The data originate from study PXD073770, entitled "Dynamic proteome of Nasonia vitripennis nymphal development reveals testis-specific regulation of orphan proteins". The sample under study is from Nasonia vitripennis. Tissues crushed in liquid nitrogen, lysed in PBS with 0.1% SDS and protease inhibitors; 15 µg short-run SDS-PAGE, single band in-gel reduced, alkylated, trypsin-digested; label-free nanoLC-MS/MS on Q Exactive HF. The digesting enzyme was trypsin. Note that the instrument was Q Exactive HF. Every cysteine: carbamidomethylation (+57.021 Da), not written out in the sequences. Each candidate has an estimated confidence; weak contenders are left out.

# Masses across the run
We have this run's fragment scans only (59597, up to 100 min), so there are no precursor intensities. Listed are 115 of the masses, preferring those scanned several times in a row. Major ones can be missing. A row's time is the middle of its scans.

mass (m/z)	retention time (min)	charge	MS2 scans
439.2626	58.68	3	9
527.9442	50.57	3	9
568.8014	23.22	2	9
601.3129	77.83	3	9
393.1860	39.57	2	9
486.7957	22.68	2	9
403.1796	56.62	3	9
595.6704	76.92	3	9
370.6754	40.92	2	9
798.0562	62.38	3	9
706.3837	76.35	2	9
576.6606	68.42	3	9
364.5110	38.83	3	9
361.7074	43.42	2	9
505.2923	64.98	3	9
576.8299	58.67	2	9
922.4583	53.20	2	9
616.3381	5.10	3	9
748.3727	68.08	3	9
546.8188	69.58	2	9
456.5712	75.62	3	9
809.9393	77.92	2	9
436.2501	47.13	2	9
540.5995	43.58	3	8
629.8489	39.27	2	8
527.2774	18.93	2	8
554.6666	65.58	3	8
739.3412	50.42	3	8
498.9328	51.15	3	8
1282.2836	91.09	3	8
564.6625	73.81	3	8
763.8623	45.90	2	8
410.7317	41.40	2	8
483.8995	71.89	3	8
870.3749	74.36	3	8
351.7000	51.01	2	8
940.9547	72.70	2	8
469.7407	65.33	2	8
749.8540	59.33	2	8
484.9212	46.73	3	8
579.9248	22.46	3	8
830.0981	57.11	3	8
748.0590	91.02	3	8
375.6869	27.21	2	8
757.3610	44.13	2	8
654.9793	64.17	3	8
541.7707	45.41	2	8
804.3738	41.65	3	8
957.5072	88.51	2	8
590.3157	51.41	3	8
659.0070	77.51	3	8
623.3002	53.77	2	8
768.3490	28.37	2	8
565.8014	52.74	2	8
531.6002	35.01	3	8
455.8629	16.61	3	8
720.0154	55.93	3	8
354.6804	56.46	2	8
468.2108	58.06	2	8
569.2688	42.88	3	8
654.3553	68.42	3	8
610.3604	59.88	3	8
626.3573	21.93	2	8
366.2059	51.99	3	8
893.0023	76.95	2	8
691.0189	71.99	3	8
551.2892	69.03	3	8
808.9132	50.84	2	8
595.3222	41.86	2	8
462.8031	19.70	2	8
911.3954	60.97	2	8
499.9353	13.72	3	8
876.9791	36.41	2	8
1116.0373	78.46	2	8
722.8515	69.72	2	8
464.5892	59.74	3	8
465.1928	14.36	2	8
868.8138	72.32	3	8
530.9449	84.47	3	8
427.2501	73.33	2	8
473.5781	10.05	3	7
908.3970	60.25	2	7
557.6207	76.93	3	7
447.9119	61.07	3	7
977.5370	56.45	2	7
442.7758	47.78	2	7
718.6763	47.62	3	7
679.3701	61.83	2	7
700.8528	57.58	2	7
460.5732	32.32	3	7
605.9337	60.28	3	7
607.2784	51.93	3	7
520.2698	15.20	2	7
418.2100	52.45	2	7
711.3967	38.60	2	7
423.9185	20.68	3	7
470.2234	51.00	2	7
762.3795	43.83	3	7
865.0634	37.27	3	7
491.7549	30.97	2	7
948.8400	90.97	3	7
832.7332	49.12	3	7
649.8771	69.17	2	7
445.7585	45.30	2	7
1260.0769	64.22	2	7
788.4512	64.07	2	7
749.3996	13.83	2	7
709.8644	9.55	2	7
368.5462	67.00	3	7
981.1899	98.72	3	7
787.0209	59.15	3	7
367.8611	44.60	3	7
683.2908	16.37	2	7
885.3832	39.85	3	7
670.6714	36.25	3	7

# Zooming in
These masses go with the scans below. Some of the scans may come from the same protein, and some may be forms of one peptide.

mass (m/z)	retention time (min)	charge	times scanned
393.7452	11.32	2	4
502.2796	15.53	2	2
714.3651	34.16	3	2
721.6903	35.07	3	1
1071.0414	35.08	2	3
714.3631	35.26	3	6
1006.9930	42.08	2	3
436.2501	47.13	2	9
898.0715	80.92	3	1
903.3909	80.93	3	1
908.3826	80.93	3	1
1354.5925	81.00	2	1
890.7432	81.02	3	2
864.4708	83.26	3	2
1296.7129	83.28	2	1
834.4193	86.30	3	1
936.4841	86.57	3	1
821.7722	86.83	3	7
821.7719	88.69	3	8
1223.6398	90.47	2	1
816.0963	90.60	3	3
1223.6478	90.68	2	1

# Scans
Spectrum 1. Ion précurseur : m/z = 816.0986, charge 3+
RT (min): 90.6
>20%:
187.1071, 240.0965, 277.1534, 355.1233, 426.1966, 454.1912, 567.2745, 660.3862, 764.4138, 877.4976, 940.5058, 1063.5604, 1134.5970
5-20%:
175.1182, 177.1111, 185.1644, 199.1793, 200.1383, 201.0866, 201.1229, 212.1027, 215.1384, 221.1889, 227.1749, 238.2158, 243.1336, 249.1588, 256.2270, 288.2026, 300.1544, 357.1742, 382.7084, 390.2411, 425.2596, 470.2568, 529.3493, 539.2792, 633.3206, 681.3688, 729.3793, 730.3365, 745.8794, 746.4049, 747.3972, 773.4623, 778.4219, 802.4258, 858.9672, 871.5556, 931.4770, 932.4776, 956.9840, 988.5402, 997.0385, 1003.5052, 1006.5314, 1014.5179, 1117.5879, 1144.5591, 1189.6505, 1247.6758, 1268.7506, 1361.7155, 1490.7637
Peptide call: (pyro)-QQDVIYLLENIAGELPNQHLR
Est. probability: 0.99
Protein: Uncharacterized protein (A0A7M7G0T6)
Ions assigned:
175.12  y1
199.18  internal LL-CO
212.10  a2
215.14  internal LE-CO
227.17  internal LL
240.10  b2
243.13  internal LE
249.16  internal IY-CO
277.15  internal IY
288.20  y2
300.15  internal GEL
355.12  b3
357.17  internal LEN
382.71  y6(2+)
425.26  y3
426.20  a4
454.19  b4
470.26  internal LLEN
539.28  a5
567.27  b5
681.37  y12(2+)
730.34  b6
745.88  y13(2+)
764.41  y6
802.43  y14(2+)
858.97  y15(2+)
877.50  y7
940.51  y16(2+)
997.04  y17(2+)
1006.53  y8
1063.56  y9
1134.60  y10
1247.68  y11
1361.72  y12
1490.76  y13

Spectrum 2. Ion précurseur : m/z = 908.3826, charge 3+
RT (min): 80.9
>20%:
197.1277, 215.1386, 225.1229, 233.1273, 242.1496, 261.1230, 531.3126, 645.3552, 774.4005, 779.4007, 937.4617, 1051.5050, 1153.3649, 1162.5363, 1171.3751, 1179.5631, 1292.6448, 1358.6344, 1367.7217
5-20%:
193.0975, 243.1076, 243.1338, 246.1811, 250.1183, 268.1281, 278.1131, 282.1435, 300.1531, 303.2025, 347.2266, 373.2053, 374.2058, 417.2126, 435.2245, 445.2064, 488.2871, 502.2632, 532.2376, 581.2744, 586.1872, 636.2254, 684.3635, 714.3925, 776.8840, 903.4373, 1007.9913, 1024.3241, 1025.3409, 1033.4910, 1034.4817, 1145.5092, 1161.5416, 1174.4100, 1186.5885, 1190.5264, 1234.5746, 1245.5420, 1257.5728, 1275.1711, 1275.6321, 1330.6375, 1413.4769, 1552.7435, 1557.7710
Peptide call: EIGYSYEFEPYLQNYENPSTVK and an iron(III) ion in place of three protons (+52.911 Da), position not fixed by the fragments
Est. probability: 0.90
Protein: Uncharacterized protein (A0A7M7G0T6)
Ions assigned:
215.14  a2
225.12  b2-H2O
233.13  internal PY-CO
242.15  internal LQ
243.11  internal QN
243.13  b2
246.18  y2
250.12  internal NY-CO
261.12  internal PY
278.11  internal NY
282.14  b3-H2O
300.15  b3
347.23  y3
374.21  internal PYL
445.21  b4-H2O
502.26  internal PYLQ
531.31  y5
532.24  b5-H2O
581.27  y10-H2O(2+)
645.36  y6
774.40  y7
776.88  y13(2+)
937.46  y8
1024.32  b8-H2O
1033.49  y9-H2O
1034.48  y9-NH3
1051.51  y9
1153.36  b9-H2O
1161.54  y10-H2O
1162.54  y10-NH3
1171.38  b9
1179.56  y10
1292.64  y11
1413.48  b11-H2O

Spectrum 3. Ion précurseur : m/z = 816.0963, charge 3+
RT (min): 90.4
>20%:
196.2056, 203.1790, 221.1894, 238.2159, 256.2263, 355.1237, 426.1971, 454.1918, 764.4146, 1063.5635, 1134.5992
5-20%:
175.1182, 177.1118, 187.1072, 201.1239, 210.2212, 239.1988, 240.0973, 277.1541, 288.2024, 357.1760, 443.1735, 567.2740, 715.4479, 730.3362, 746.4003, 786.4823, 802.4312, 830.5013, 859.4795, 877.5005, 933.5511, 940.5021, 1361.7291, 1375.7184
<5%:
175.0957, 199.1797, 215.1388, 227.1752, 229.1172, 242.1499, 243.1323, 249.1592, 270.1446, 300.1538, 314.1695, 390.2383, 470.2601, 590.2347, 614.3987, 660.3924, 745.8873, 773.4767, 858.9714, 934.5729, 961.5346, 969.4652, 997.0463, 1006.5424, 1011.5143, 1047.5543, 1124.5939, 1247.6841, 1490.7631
Same precursor as scan 1 and at about the same time. Shared peaks include that scan's y11, y12, y13, y13(2+), y14(2+), y15(2+), y16(2+) and y17(2+).
Peptide call: (pyro)-QQDVIYLLENIAGELPNQHLR
Est. probability: 0.99
Protein: Uncharacterized protein (A0A7M7G0T6)
Ions assigned:
175.12  y1
240.10  b2
242.15  internal IAG
288.20  y2
300.15  internal GEL
355.12  b3
357.18  internal LEN
390.24  internal IYL
426.20  a4
454.19  b4
470.26  internal LLEN
567.27  b5
730.34  b6
745.89  y13(2+)
764.41  y6
802.43  y14(2+)
858.97  y15(2+)
859.48  y15(2+) isotope
877.50  y7
940.50  y16(2+)
997.05  y17(2+)
1006.54  y8
1063.56  y9
1134.60  y10
1247.68  y11
1361.73  y12
1490.76  y13

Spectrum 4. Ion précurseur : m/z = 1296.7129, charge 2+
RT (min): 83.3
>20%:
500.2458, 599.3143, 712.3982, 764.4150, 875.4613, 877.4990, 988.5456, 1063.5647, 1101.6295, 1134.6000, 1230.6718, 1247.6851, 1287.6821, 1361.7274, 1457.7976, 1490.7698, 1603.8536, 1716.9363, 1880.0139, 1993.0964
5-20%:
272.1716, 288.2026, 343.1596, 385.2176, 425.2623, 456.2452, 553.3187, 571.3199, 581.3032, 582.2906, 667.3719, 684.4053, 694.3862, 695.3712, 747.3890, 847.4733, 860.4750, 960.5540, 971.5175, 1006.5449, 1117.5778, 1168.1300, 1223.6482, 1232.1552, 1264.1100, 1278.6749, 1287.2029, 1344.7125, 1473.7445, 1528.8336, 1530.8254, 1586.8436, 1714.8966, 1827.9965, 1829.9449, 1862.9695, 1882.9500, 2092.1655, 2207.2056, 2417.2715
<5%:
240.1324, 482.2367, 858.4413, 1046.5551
Peptide call: KQQDVIYLLENIAGELPNQHLR at M+1
Est. probability: 0.99
Protein: Uncharacterized protein (A0A7M7G0T6)
Ions assigned:
240.13  b2-NH3
288.20  y2
343.16  internal QDV
385.22  b3
425.26  y3
456.25  internal QDVI
482.24  b4-H2O
500.25  b4
553.32  y4
571.32  a5
581.30  b5-H2O
582.29  b5-NH3
599.31  b5
684.41  a6
694.39  b6-H2O
695.37  b6-NH3
712.40  b6
747.39  y6-NH3
764.42  y6
858.44  b7-NH3
860.48  y7-NH3
875.46  b7
877.50  y7
960.55  a8
971.52  b8-NH3
988.55  b8
1006.54  y8
1063.56  y9
1101.63  b9
1117.58  y10-NH3
1134.60  y10
1168.13  y20(2+)
1223.65  y21-NH3(2+)
1230.67  b10
1232.16  y21(2+)
1247.69  y11
1287.20  precursor-H2O(2+)
1287.68  precursor-NH3(2+)
1344.71  b11
1361.73  y12
1457.80  b12
1473.74  y13-NH3
1490.77  y13
1528.83  b13
1603.85  y14
1714.90  b15
1716.94  y15
1828.00  b16
1862.97  y16-NH3
1880.01  y16
1993.10  y17
2092.17  y18
2417.27  b21

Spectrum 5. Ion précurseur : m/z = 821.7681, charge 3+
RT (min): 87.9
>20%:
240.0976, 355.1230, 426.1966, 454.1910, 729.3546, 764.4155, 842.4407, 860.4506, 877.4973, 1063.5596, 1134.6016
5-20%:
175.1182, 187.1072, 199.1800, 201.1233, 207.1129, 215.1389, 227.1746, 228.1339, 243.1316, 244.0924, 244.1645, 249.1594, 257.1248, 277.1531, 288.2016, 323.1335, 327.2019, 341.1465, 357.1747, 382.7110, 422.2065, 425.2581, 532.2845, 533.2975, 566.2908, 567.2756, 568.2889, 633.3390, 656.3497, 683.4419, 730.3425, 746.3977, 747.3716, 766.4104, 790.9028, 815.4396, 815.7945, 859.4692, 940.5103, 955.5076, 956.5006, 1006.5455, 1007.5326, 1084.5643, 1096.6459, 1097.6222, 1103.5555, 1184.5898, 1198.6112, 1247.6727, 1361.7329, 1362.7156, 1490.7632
Against scan 1, this peptide measures about 17.01 Da heavier. Shared peaks include scan 1's y7, y8, y9, y10, y11, y12, y13 and y16(2+).
Peptide call: QQDVIYLLENIAGELPNQHLR
Est. probability: 0.99
Protein: Uncharacterized protein (A0A7M7G0T6)
Ions assigned:
175.12  y1
199.18  internal LL-CO
215.14  internal LE-CO
227.17  internal LL
228.13  internal NI
240.10  b2-NH3
243.13  internal LE
244.09  internal QD
249.16  internal IY-CO
257.12  b2
277.15  internal IY
288.20  y2
355.12  b3-NH3
357.17  internal LEN
382.71  y6(2+)
425.26  y3
454.19  b4-NH3
532.28  y9(2+)
566.29  b5-H2O
567.28  b5-NH3
729.35  b6-H2O
730.34  b6-NH3
747.37  b6
764.42  y6
842.44  b7-H2O
860.45  b7
877.50  y7
940.51  y16(2+)
955.51  b8-H2O
956.50  b8-NH3
1006.55  y8
1063.56  y9
1084.56  b9-H2O
1134.60  y10
1198.61  b10-H2O
1247.67  y11
1361.73  y12
1490.76  y13

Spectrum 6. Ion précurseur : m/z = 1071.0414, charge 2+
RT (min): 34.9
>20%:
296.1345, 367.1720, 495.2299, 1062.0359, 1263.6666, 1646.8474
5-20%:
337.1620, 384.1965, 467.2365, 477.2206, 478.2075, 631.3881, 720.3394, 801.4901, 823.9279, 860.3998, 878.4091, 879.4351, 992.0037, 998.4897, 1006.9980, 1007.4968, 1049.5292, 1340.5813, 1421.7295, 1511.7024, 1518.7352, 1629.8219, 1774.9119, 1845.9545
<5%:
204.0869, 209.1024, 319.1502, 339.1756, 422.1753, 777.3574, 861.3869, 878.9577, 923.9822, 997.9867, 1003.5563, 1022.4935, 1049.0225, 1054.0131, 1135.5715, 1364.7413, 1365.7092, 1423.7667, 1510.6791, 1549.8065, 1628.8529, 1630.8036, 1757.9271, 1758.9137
Peptide call: TGHAQPQGTPYSDAVSQLRK
Est. probability: 0.99
Protein: Uncharacterized protein (A0A7M7G0T6)
Ions assigned:
209.10  internal HA
296.13  b3
337.16  internal HAQ
339.18  a4
367.17  b4
467.24  a5
477.22  b5-H2O
478.21  b5-NH3
495.23  b5
631.39  y5
720.34  b7
777.36  b8
801.49  y7
823.93  y15(2+)
860.40  b9-H2O
861.39  b9-NH3
878.41  b9
878.96  y16-H2O(2+)
879.44  y16-NH3(2+)
992.00  y18(2+)
997.99  b19(2+)
1003.56  y9
1062.04  precursor-H2O(2+)
1263.67  y11
1340.58  b13
1421.73  y13
1510.68  b15
1549.81  y14
1628.85  y15-H2O
1629.82  y15-NH3
1646.85  y15
1774.91  y16
1845.95  y17

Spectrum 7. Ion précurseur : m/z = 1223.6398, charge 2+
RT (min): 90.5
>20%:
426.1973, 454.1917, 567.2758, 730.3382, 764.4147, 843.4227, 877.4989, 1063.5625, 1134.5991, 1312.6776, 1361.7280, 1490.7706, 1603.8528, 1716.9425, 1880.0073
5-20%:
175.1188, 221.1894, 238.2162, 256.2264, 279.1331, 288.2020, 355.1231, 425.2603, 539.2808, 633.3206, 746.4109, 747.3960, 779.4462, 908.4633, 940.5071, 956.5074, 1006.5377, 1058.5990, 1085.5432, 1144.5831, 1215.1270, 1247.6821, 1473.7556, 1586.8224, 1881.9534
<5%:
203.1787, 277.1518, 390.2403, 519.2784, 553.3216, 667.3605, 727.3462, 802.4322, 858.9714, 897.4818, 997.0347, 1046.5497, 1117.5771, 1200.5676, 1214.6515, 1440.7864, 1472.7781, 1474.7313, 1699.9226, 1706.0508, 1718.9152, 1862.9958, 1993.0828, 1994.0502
The same neutral mass as scan 3, at another charge and at about the same time. Shared peaks include that scan's y9, y10, y11, y12, y13, y14(2+), y15(2+) and y16(2+).
Peptide call: (pyro)-QQDVIYLLENIAGELPNQHLR
Est. probability: 0.99
Protein: Uncharacterized protein (A0A7M7G0T6)
Ions assigned:
175.12  y1
277.15  internal IY
288.20  y2
355.12  b3
390.24  internal IYL
425.26  y3
426.20  a4
454.19  b4
519.28  internal YLLE
539.28  a5
553.32  y4
567.28  b5
667.36  y5
730.34  b6
747.40  y6-NH3
764.41  y6
802.43  y14(2+)
843.42  b7
858.97  y15(2+)
877.50  y7
940.51  y16(2+)
956.51  b8
1006.54  y8
1063.56  y9
1085.54  b9
1117.58  y10-NH3
1134.60  y10
1215.13  precursor-NH3(2+)
1247.68  y11
1312.68  b11
1361.73  y12
1473.76  y13-NH3
1490.77  y13
1586.82  y14-NH3
1603.85  y14
1699.92  y15-NH3
1716.94  y15
1880.01  y16
1993.08  y17

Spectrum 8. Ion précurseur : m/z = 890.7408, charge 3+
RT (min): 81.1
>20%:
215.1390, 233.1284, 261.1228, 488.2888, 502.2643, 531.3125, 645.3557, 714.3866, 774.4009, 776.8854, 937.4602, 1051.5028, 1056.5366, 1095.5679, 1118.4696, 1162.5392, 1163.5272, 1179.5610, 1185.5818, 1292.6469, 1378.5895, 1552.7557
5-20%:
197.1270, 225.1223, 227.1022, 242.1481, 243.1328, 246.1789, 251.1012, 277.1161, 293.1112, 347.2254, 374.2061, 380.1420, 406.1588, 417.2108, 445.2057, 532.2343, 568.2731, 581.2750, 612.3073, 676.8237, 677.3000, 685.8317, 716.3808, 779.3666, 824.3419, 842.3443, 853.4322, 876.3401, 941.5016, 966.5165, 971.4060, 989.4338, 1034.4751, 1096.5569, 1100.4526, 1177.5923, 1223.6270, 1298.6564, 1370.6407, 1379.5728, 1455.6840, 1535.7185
Relative to scan 2, this peptide measures about 52.93 Da lighter. The peaks in common include that scan's y5, y6, y7, y8, y9, y10, y11 and y13(2+). Shifted by that mass: that scan's b9 to 1118.47.
Peptide call: EIGYSYEFEPYLQNYENPSTVK
Est. probability: 0.90
Protein: Uncharacterized protein (A0A7M7G0T6)
Ions assigned:
215.14  a2
225.12  b2-H2O
227.10  internal EP
233.13  internal PY-CO
242.15  internal LQ
243.13  b2
246.18  y2
251.10  internal YS
261.12  internal PY
277.12  internal EF
293.11  internal YE
347.23  y3
374.21  internal PYL
380.14  internal SYE
406.16  internal EFE
445.21  b4-H2O
502.26  internal PYLQ
531.31  y5
532.23  b5-H2O
581.28  y10-H2O(2+)
645.36  y6
774.40  y7
776.89  y13(2+)
779.37  internal PYLQNY
824.34  b7-H2O
842.34  b7
937.46  y8
971.41  b8-H2O
989.43  b8
1034.48  y9-NH3
1051.50  y9
1100.45  b9-H2O
1118.47  b9
1162.54  y10-NH3
1179.56  y10
1292.65  y11
1378.59  b11
1455.68  y12
1535.72  y13-NH3
1552.76  y13

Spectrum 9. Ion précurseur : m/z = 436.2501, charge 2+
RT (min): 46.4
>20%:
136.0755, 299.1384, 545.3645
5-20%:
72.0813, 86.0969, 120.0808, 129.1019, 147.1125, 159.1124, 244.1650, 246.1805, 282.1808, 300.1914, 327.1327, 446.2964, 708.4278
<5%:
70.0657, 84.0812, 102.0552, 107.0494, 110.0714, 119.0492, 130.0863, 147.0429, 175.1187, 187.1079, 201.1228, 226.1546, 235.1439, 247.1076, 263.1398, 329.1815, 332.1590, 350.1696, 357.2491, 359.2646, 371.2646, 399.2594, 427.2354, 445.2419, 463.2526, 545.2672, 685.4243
Peptide call: YYVSLVK
Est. probability: 0.99
Protein: Uncharacterized protein (A0A7M7G0T6)
Ions assigned:
72.08  imm(V)
84.08  imm(K-NH3)
86.10  imm(L/I)
129.10  y1-H2O
130.09  y1-NH3
136.08  imm(Y)
147.11  y1
159.11  internal VS-CO
187.11  internal VS
201.12  internal SL
235.14  internal YV-CO
246.18  y2
263.14  internal YV
282.18  internal VSL-H2O
299.14  a2
300.19  internal VSL
327.13  b2
332.16  internal YVS-H2O
350.17  internal YVS
359.26  y3
399.26  internal VSLV
446.30  y4
463.25  internal YVSL
545.36  y5
708.43  y6

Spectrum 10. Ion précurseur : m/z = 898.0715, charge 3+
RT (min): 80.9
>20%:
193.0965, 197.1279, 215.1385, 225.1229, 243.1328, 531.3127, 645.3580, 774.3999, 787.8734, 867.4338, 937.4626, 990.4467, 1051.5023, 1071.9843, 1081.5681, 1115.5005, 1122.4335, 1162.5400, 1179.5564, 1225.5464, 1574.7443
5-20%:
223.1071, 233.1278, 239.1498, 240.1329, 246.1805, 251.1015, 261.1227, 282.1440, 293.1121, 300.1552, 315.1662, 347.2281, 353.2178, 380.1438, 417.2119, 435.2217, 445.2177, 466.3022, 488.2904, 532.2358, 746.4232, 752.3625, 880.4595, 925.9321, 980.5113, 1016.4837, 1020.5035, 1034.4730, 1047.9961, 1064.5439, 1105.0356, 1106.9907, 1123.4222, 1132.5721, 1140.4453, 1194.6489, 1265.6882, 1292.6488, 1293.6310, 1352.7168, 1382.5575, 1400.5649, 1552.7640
Compared with scan 8, the neutral mass is about 21.99 Da heavier. The peaks in common include scan 8's y5, y6, y7, y8, y9, y10, y11 and y13. Moved by the same mass: scan 8's b9 to 1140.45, b11 to 1400.56.
Peptide call: EIGYSYEFEPYLQNYENPSTVK plus a sodium ion in place of a proton (+21.982 Da), site not determined
Est. probability: 0.90
Protein: Uncharacterized protein (A0A7M7G0T6)
Ions assigned:
215.14  a2
223.11  internal YS-CO
225.12  b2-H2O
233.13  internal PY-CO
243.13  b2
246.18  y2
251.10  internal YS
261.12  internal PY
282.14  b3-H2O
293.11  internal YE
300.16  b3
347.23  y3
380.14  internal SYE
531.31  y5
532.24  b5-H2O
645.36  y6
774.40  y7
925.93  y15(2+)
937.46  y8
990.45  y16(2+)
1034.47  y9-NH3
1051.50  y9
1071.98  y17(2+)
1106.99  y18-NH3(2+)
1115.50  y18(2+)
1122.43  b9-H2O
1140.45  b9
1162.54  y10-NH3
1179.56  y10
1225.55  y20(2+)
1292.65  y11
1382.56  b11-H2O
1400.56  b11
1552.76  y13

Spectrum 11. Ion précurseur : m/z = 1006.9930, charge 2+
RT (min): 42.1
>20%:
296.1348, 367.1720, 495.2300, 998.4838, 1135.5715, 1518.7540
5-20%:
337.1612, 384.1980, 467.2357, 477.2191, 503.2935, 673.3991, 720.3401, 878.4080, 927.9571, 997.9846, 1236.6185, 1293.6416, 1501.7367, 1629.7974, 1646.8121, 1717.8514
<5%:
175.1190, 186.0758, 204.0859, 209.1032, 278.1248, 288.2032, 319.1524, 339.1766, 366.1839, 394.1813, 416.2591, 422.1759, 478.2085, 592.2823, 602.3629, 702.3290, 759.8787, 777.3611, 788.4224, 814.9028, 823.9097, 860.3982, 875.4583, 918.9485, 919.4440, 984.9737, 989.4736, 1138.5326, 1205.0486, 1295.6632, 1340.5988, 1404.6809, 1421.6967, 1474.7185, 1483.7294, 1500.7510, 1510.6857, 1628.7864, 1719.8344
Compared with scan 6, the neutral mass is about 128.10 Da lighter. Shared peaks include that scan's b3, b4, b5, b7, b8, b9, b13 and b15. Moved by the same mass: that scan's y5 to 503.29 (y4 here), y7 to 673.40 (y6 here), y9 to 875.46 (y8 here), y11 to 1135.57 (y10 here), y13 to 1293.64 (y12 here).
Peptide call: TGHAQPQGTPYSDAVSQLR
Est. probability: 0.99
Protein: Uncharacterized protein (A0A7M7G0T6)
Ions assigned:
175.12  y1
209.10  internal HA
278.12  b3-H2O
288.20  y2
296.13  b3
337.16  internal HAQ
339.18  a4
367.17  b4
394.18  internal GHAQ
416.26  y3
467.24  a5
477.22  b5-H2O
478.21  b5-NH3
495.23  b5
503.29  y4
592.28  b6
602.36  y5
673.40  y6
702.33  b7-H2O
720.34  b7
759.88  y14(2+)
777.36  b8
788.42  y7
814.90  y15-H2O(2+)
823.91  y15(2+)
860.40  b9-H2O
875.46  y8
878.41  b9
918.95  y17-H2O(2+)
919.44  y17-NH3(2+)
927.96  y17(2+)
997.98  precursor-H2O(2+)
998.48  precursor-NH3(2+)
1135.57  y10
1138.53  b11
1236.62  y11
1293.64  y12
1340.60  b13
1404.68  y13-NH3
1421.70  y13
1500.75  y14-H2O
1501.74  y14-NH3
1510.69  b15
1518.75  y14
1628.79  y15-H2O
1629.80  y15-NH3
1646.81  y15
1717.85  y16

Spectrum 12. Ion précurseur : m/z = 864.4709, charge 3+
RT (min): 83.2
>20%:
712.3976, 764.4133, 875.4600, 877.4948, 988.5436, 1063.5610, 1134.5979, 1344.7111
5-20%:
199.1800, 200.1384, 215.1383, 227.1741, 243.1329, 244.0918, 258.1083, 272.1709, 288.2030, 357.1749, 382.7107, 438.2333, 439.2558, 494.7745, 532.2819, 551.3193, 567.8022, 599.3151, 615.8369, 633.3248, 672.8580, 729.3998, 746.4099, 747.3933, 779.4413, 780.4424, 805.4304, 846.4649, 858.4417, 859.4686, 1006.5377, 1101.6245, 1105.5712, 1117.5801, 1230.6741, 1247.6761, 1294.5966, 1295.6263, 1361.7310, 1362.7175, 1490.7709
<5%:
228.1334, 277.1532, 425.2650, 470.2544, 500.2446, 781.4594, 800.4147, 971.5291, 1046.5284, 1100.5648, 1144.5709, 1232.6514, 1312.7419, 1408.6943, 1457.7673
Against scan 5, this peptide measures about 128.11 Da heavier. The peaks in common include scan 5's y7, y8, y9, y9(2+), y10, y11, y12 and y13. Moved by the same mass: scan 5's b6 to 875.46 (b7 here), b7 to 988.54 (b8 here).
Peptide call: KQQDVIYLLENIAGELPNQHLR
Est. probability: 0.99
Protein: Uncharacterized protein (A0A7M7G0T6)
Ions assigned:
199.18  internal LL-CO
200.14  internal NI-CO
215.14  internal LE-CO
227.17  internal LL
228.13  internal NI
243.13  internal LE
244.09  internal QD
258.11  internal AGE
277.15  internal IY
288.20  y2
357.17  internal LEN
382.71  y6(2+)
425.27  y3
438.23  b7(2+)
439.26  y7(2+)
494.77  b8(2+)
500.24  b4
532.28  y9(2+)
551.32  b9(2+)
567.80  y10(2+)
599.32  b5
615.84  b10(2+)
672.86  b11(2+)
712.40  b6
729.40  b12(2+)
747.39  y6-NH3
764.41  y6
858.44  b7-NH3
875.46  b7
877.49  y7
971.53  b8-NH3
988.54  b8
1006.54  y8
1046.53  y9-NH3
1063.56  y9
1101.62  b9
1117.58  y10-NH3
1134.60  y10
1230.67  b10
1247.68  y11
1344.71  b11
1361.73  y12
1490.77  y13

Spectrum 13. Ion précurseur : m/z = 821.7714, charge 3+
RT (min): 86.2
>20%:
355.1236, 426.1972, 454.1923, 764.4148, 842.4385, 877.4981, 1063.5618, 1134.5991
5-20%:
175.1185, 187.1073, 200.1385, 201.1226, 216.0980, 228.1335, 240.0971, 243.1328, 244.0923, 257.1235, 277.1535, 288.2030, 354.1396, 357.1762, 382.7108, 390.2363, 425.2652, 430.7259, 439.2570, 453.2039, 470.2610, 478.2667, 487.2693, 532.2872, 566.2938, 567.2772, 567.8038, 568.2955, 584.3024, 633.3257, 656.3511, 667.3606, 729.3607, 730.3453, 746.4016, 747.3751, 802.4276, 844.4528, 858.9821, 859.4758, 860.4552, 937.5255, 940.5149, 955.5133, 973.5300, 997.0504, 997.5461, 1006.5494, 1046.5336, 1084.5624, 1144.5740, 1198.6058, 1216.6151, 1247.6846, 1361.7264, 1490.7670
The same precursor as scan 5, but 2 min earlier. Recurring here: scan 5's y8, y9, y9(2+), y10, y11, y12, y13 and y16(2+).
Peptide call: QQDVIYLLENIAGELPNQHLR
Est. probability: 0.99
Protein: Uncharacterized protein (A0A7M7G0T6)
Ions assigned:
175.12  y1
200.14  internal NI-CO
216.10  internal QD-CO
228.13  internal NI
240.10  b2-NH3
243.13  internal LE
244.09  internal QD
257.12  b2
277.15  internal IY
288.20  y2
354.14  b3-H2O
355.12  b3-NH3
357.18  internal LEN
382.71  y6(2+)
390.24  internal IYL
425.27  y3
439.26  y7(2+)
453.20  b4-H2O
454.19  b4-NH3
470.26  internal LLEN
532.29  y9(2+)
566.29  b5-H2O
567.28  b5-NH3
567.80  y10(2+)
584.30  b5
667.36  y5
729.36  b6-H2O
730.35  b6-NH3
747.38  b6
764.41  y6
802.43  y14(2+)
842.44  b7-H2O
858.98  y15(2+)
860.46  b7
877.50  y7
940.51  y16(2+)
955.51  b8-H2O
973.53  b8
997.05  y17(2+)
997.55  y17(2+) isotope
1006.55  y8
1046.53  y9-NH3
1063.56  y9
1084.56  b9-H2O
1134.60  y10
1198.61  b10-H2O
1216.62  b10
1247.68  y11
1361.73  y12
1490.77  y13

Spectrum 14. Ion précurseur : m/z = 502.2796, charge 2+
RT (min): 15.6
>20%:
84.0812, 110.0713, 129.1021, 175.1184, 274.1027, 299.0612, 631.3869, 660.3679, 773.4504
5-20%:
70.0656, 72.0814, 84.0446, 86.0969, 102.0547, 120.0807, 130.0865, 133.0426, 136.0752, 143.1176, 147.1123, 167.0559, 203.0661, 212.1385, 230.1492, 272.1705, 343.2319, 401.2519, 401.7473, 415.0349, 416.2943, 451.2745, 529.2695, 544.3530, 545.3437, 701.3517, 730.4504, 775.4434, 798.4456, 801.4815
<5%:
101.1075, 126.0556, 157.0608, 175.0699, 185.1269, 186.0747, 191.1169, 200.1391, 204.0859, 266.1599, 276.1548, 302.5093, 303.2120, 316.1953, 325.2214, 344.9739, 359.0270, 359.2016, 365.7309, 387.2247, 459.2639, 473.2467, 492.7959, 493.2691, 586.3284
Peptide call: SDAVSQLRK
Est. probability: 0.99
Protein: Uncharacterized protein (A0A7M7G0T6)
Ions assigned:
72.08  imm(V)
84.04  imm(Q-NH3)
84.08  imm(K-NH3)
86.10  imm(L/I)
101.11  imm(K)
129.10  y1-H2O
130.09  y1-NH3
147.11  y1
175.07  a2
203.07  b2
274.10  b3
303.21  y2
316.20  y5(2+)
365.73  y6(2+)
401.25  y7(2+)
416.29  y3
493.27  precursor-H2O(2+)
544.35  y4
631.39  y5
701.35  b7
730.45  y6
801.48  y7

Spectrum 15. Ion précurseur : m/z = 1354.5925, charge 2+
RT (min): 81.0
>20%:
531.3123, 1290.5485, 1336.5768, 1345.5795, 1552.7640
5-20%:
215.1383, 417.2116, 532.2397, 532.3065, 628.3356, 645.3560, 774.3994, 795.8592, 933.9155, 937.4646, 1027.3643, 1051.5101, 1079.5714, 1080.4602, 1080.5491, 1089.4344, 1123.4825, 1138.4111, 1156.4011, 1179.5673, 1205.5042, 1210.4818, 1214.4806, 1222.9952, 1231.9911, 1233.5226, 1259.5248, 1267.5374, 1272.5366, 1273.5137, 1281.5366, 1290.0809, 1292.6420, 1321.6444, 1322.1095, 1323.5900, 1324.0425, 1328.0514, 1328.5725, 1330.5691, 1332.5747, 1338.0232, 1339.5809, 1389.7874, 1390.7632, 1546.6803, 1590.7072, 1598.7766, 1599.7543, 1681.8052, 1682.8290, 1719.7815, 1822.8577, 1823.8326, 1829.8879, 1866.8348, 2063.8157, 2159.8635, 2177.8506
Compared with scan 8, the neutral mass is about 37.97 Da heavier. The peaks in common include scan 8's y5, y6, y7, y8, y9, y10, y11 and y13.
Peptide call: EIGYSYEFEPYLQNYENPSTVK with a calcium ion in place of two protons (+37.947 Da); the site is not settled
Est. probability: 0.90
Protein: Uncharacterized protein (A0A7M7G0T6)
Ions assigned:
215.14  a2
531.31  y5
532.24  b5-H2O
628.34  y6-NH3
645.36  y6
774.40  y7
933.92  y15(2+)
937.46  y8
1051.51  y9
1123.48  y18(2+)
1138.41  b9-H2O
1156.40  b9
1179.57  y10
1233.52  y20(2+)
1281.54  y21-NH3(2+)
1290.08  y21(2+)
1292.64  y11
1345.58  precursor-H2O(2+)
1552.76  y13
1719.78  y14
1866.83  y15
2063.82  b16
2159.86  b17-H2O
2177.85  b17

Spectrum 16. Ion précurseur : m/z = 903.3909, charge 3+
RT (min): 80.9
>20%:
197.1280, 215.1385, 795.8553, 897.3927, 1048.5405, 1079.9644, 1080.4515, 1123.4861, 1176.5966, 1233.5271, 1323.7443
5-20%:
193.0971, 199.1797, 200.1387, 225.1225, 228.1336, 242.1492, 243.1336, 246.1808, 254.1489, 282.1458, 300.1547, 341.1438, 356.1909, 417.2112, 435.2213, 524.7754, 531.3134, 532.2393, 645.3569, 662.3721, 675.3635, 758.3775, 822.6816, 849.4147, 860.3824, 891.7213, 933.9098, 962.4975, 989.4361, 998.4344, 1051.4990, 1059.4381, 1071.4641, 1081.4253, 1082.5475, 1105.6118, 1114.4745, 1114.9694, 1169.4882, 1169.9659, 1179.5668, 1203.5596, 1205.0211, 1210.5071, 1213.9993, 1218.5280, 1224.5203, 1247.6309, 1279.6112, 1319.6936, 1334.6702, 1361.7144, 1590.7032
The same neutral mass and time as scan 15, whose y5, y6, y9, y10, y15(2+), y18(2+) and y20(2+) are here too. So it is probably the same peptide, although on its own this scan gives no match.
Peptide call: no peptide assigned

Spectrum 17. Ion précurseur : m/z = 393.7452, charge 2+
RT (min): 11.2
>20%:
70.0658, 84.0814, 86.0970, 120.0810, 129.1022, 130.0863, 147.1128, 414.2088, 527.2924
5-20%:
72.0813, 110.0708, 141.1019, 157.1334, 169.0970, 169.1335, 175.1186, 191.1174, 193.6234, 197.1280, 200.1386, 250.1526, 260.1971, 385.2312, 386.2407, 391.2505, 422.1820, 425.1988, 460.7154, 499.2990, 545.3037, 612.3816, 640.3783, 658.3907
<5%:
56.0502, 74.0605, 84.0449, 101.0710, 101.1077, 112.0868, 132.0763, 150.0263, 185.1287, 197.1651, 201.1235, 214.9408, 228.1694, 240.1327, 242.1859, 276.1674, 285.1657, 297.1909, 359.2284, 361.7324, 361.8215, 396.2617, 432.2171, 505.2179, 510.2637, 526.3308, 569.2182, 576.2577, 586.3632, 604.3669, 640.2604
Peptide call: KNGNLIK
Est. probability: 0.80
Protein: C2H2-type domain-containing protein (100679324, A0A7M7T8B2), if the peptide is right
Ions assigned:
84.08  imm(K-NH3)
86.10  imm(L/I)
101.11  a1
129.10  y1-H2O
130.09  y1-NH3
147.11  y1
242.19  y2-H2O
260.20  y2
385.23  precursor-NH3(2+)
414.21  b4
499.30  a5
510.26  b5-NH3
527.29  b5
612.38  a6
640.38  b6
658.39  y6

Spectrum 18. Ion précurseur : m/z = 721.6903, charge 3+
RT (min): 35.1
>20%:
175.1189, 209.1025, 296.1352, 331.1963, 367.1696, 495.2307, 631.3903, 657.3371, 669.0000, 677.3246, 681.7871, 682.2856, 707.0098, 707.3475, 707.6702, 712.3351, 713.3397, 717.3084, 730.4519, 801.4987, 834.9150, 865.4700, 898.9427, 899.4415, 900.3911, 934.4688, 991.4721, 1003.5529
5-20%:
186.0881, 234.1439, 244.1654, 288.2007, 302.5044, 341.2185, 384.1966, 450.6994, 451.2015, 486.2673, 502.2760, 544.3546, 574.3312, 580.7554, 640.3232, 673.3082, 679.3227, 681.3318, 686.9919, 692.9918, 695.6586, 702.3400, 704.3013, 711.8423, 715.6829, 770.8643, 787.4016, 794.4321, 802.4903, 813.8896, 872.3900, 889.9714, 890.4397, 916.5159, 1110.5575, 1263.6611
Peptide call: not identified

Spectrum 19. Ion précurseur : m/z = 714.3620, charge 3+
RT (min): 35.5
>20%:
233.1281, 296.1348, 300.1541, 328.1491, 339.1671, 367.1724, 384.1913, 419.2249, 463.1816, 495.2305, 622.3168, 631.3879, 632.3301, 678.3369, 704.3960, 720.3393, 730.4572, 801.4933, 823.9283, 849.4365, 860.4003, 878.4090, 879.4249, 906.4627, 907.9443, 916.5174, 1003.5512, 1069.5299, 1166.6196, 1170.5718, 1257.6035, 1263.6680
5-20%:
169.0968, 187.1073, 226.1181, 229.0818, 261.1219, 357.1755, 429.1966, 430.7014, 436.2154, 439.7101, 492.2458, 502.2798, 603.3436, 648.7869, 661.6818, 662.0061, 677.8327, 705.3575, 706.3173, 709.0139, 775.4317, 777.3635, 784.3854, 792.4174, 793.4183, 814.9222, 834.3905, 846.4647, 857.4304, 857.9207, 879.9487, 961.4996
The same neutral mass as scan 6, in a different charge state. Shared peaks include that scan's b7, b8, b9, y5, y7, y9, y11 and y15(2+).
Peptide call: TGHAQPQGTPYSDAVSQLRK
Est. probability: 0.99
Protein: Uncharacterized protein (A0A7M7G0T6)
Ions assigned:
169.10  internal VS-H2O
187.11  internal VS
226.12  internal QP
233.13  internal PY-CO
261.12  internal PY
296.13  b3
367.17  b4
430.70  b9-H2O(2+)
439.71  b9(2+)
463.18  internal PYSD
495.23  b5
502.28  y9(2+)
631.39  y5
706.32  b14(2+)
720.34  b7
730.46  y6
777.36  b8
801.49  y7
814.92  y15-H2O(2+)
823.93  y15(2+)
860.40  b9-H2O
878.41  b9
916.52  y8
1003.55  y9
1166.62  y10
1263.67  y11

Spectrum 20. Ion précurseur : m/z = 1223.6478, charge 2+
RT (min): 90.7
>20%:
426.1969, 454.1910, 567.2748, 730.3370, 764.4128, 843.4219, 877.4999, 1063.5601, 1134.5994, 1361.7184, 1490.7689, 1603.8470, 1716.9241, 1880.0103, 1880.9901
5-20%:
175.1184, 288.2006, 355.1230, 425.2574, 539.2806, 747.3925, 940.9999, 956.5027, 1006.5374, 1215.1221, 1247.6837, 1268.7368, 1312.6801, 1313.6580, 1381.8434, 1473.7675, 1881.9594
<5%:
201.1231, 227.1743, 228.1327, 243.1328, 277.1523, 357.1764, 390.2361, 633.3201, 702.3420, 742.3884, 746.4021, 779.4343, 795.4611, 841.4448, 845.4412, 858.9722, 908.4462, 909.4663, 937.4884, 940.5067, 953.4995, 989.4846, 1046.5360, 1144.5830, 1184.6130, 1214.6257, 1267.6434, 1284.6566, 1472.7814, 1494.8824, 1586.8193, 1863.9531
The same neutral mass as scan 1, at another charge and at about the same time. The peaks in common include that scan's y8, y9, y10, y11, y12, y13, y15(2+) and y16(2+).
Peptide call: (pyro)-QQDVIYLLENIAGELPNQHLR
Est. probability: 0.90
Protein: Uncharacterized protein (A0A7M7G0T6)
Ions assigned:
175.12  y1
227.17  internal LL
228.13  internal NI
243.13  internal LE
277.15  internal IY
288.20  y2
355.12  b3
357.18  internal LEN
390.24  internal IYL
425.26  y3
426.20  a4
454.19  b4
539.28  a5
567.27  b5
702.34  a6
730.34  b6
747.39  y6-NH3
764.41  y6
843.42  b7
858.97  y15(2+)
877.50  y7
940.51  y16(2+)
941.00  y16(2+) isotope
956.50  b8
1006.54  y8
1046.54  y9-NH3
1063.56  y9
1134.60  y10
1214.63  precursor-H2O(2+)
1215.12  precursor-NH3(2+)
1247.68  y11
1312.68  b11
1361.72  y12
1490.77  y13
1586.82  y14-NH3
1603.85  y14
1716.92  y15
1880.01  y16

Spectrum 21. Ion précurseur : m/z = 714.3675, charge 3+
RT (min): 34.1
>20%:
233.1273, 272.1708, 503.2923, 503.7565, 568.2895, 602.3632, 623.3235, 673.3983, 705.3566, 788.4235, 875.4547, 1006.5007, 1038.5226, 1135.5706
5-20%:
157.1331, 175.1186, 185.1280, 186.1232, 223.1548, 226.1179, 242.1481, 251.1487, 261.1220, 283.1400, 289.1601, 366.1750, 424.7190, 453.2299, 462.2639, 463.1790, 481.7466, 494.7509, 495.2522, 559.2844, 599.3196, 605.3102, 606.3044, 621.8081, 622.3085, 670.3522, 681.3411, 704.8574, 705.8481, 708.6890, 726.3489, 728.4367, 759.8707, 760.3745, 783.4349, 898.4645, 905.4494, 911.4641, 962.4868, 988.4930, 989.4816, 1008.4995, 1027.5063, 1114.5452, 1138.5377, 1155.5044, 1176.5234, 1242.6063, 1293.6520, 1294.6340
Against scan 11, this peptide measures about 128.11 Da heavier. Recurring here: that scan's y4, y5, y6, y7, y8, y10, y12 and y14(2+). Shifted by that mass: scan 11's b8 to 905.45 (b9 here), b9 to 1006.50 (b10 here).
Peptide call: KTGHAQPQGTPYSDAVSQLR
Est. probability: 0.99
Protein: Uncharacterized protein (A0A7M7G0T6)
Ions assigned:
175.12  y1
226.12  internal QP
233.13  internal PY-CO
242.15  internal QL
261.12  internal PY
283.14  internal PQG
424.72  b8(2+)
453.23  b9(2+)
463.18  internal PYSD
494.75  b10-H2O(2+)
503.29  y4
503.76  b10(2+)
559.28  y10-H2O(2+)
568.29  y10(2+)
602.36  y5
605.31  b6-H2O
606.30  b6-NH3
623.32  b6
673.40  y6
708.69  precursor-NH3(3+)
759.87  y14(2+)
760.37  y14(2+) isotope
788.42  y7
875.45  y8
905.45  b9
988.49  b10-H2O
989.48  b10-NH3
1006.50  b10
1038.52  y9
1135.57  y10
1293.65  y12

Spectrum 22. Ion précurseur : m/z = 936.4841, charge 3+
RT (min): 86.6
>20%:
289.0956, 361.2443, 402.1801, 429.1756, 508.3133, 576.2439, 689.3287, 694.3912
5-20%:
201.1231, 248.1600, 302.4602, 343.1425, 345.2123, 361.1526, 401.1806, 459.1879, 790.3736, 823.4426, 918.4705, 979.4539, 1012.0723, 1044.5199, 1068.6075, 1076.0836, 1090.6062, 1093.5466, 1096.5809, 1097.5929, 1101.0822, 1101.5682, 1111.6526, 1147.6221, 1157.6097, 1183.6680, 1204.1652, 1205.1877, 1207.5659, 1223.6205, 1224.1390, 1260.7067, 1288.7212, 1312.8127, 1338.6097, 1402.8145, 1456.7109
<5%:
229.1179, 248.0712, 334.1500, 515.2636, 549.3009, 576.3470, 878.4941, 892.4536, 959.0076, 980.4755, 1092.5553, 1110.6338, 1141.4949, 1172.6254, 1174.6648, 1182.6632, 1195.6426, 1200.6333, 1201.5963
Peptide call: CSLMLGDIVETETAISKLEQLEPTK at M+2
Est. probability: 0.65
Protein: J domain-containing protein (100118437, A0A7M7G3X3), if the peptide is right
Ions assigned:
229.12  y4-NH3(2+)
248.07  b2
248.16  y2
343.14  b3-H2O
345.21  y3
361.15  b3
1068.61  y9-NH3
1092.56  y20-NH3(2+)
1101.08  y20(2+)
1157.61  y21(2+)

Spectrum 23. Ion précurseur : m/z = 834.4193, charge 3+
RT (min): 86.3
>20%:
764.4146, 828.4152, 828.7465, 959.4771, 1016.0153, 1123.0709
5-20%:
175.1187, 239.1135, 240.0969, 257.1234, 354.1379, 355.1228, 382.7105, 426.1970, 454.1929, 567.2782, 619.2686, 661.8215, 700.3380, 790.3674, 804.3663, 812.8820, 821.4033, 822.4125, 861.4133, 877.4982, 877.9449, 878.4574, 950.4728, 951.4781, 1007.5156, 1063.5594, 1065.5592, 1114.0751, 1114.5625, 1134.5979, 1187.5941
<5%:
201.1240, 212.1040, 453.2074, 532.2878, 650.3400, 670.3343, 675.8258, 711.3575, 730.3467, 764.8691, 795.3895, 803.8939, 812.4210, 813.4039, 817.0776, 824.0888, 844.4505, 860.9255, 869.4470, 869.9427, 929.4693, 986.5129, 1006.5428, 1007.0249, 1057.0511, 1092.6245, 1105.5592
Relative to scan 13, this peptide measures about 37.94 Da heavier. The peaks in common include scan 13's y1, y6, y6(2+), y7, y8, y9, y9(2+) and y10. Shifted by that mass, divided by the ion's charge: scan 13's y14(2+) to 821.40, y15(2+) to 877.94, y16(2+) to 959.48, y17(2+) to 1016.02.
Peptide call: QQDVIYLLENIAGELPNQHLR and a calcium ion in place of two protons (+37.947 Da), position not fixed by the fragments
Est. probability: 0.90
Protein: Uncharacterized protein (A0A7M7G0T6)
Ions assigned:
175.12  y1
212.10  internal PN
239.11  b2-H2O
240.10  b2-NH3
257.12  b2
354.14  b3-H2O
355.12  b3-NH3
382.71  y6(2+)
453.21  b4-H2O
454.19  b4-NH3
532.29  y9(2+)
567.28  b5-NH3
650.34  y5-NH3
730.35  b6-NH3
764.41  y6
764.87  y13(2+)
812.88  y14-NH3(2+)
821.40  y14(2+)
828.42  precursor-H2O(3+)
828.75  precursor-NH3(3+)
877.50  y7
877.94  y15(2+)
950.47  y16-H2O(2+)
959.48  y16(2+)
1006.54  y8
1007.52  y17-NH3(2+)
1016.02  y17(2+)
1057.05  y18-NH3(2+)
1063.56  y9
1065.56  y18(2+)
1114.56  y19-NH3(2+)
1123.07  y19(2+)
1134.60  y10

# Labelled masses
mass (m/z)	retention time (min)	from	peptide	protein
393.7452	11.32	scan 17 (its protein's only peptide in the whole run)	KNGNLIK (uncertain)	C2H2-type domain-containing protein (A0A7M7T8B2), if the peptide is right (rests on one peptide)
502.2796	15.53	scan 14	SDAVSQLRK	Uncharacterized protein (A0A7M7G0T6)
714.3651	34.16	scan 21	KTGHAQPQGTPYSDAVSQLR	Uncharacterized protein (A0A7M7G0T6)
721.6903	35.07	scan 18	unknown	-
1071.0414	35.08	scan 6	TGHAQPQGTPYSDAVSQLRK	Uncharacterized protein (A0A7M7G0T6)
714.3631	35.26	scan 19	TGHAQPQGTPYSDAVSQLRK	Uncharacterized protein (A0A7M7G0T6)
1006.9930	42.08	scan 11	TGHAQPQGTPYSDAVSQLR	Uncharacterized protein (A0A7M7G0T6)
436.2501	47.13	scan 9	YYVSLVK	Uncharacterized protein (A0A7M7G0T6)
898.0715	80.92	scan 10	EIGYSYEFEPYLQNYENPSTVK + a sodium ion in place of a proton (+21.982 Da) (site open)	Uncharacterized protein (A0A7M7G0T6)
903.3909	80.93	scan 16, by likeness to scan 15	EIGYSYEFEPYLQNYENPSTVK with a calcium ion in place of two protons (+37.947 Da) (unlocalised)	Uncharacterized protein (A0A7M7G0T6)
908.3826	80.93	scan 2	EIGYSYEFEPYLQNYENPSTVK plus an iron(III) ion in place of three protons (+52.911 Da), site not determined	Uncharacterized protein (A0A7M7G0T6)
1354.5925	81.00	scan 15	EIGYSYEFEPYLQNYENPSTVK, carrying a calcium ion in place of two protons (+37.947 Da) at an undetermined site	Uncharacterized protein (A0A7M7G0T6)
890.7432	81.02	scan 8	EIGYSYEFEPYLQNYENPSTVK	Uncharacterized protein (A0A7M7G0T6)
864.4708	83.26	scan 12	KQQDVIYLLENIAGELPNQHLR	Uncharacterized protein (A0A7M7G0T6)
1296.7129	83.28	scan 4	KQQDVIYLLENIAGELPNQHLR at M+1	Uncharacterized protein (A0A7M7G0T6)
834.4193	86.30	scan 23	QQDVIYLLENIAGELPNQHLR, carrying a calcium ion in place of two protons (+37.947 Da) at an undetermined site	Uncharacterized protein (A0A7M7G0T6)
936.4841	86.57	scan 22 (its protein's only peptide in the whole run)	CSLMLGDIVETETAISKLEQLEPTK at M+2 (uncertain)	J domain-containing protein (A0A7M7G3X3), if the peptide is right (rests on one peptide)
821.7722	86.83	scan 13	QQDVIYLLENIAGELPNQHLR	Uncharacterized protein (A0A7M7G0T6)
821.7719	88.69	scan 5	QQDVIYLLENIAGELPNQHLR	Uncharacterized protein (A0A7M7G0T6)
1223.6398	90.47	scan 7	(pyro)-QQDVIYLLENIAGELPNQHLR	Uncharacterized protein (A0A7M7G0T6)
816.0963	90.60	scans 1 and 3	(pyro)-QQDVIYLLENIAGELPNQHLR	Uncharacterized protein (A0A7M7G0T6)
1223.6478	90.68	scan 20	(pyro)-QQDVIYLLENIAGELPNQHLR	Uncharacterized protein (A0A7M7G0T6)

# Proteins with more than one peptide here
- Scans 1, 2, 3, 4, 5, 6, 7, 8, 9, 10, 11, 12, 13, 14, 15, 19, 20, 21 and 23: 8 peptides of Uncharacterized protein (A0A7M7G0T6). These scans cover residues 38-108 of its 877 residues.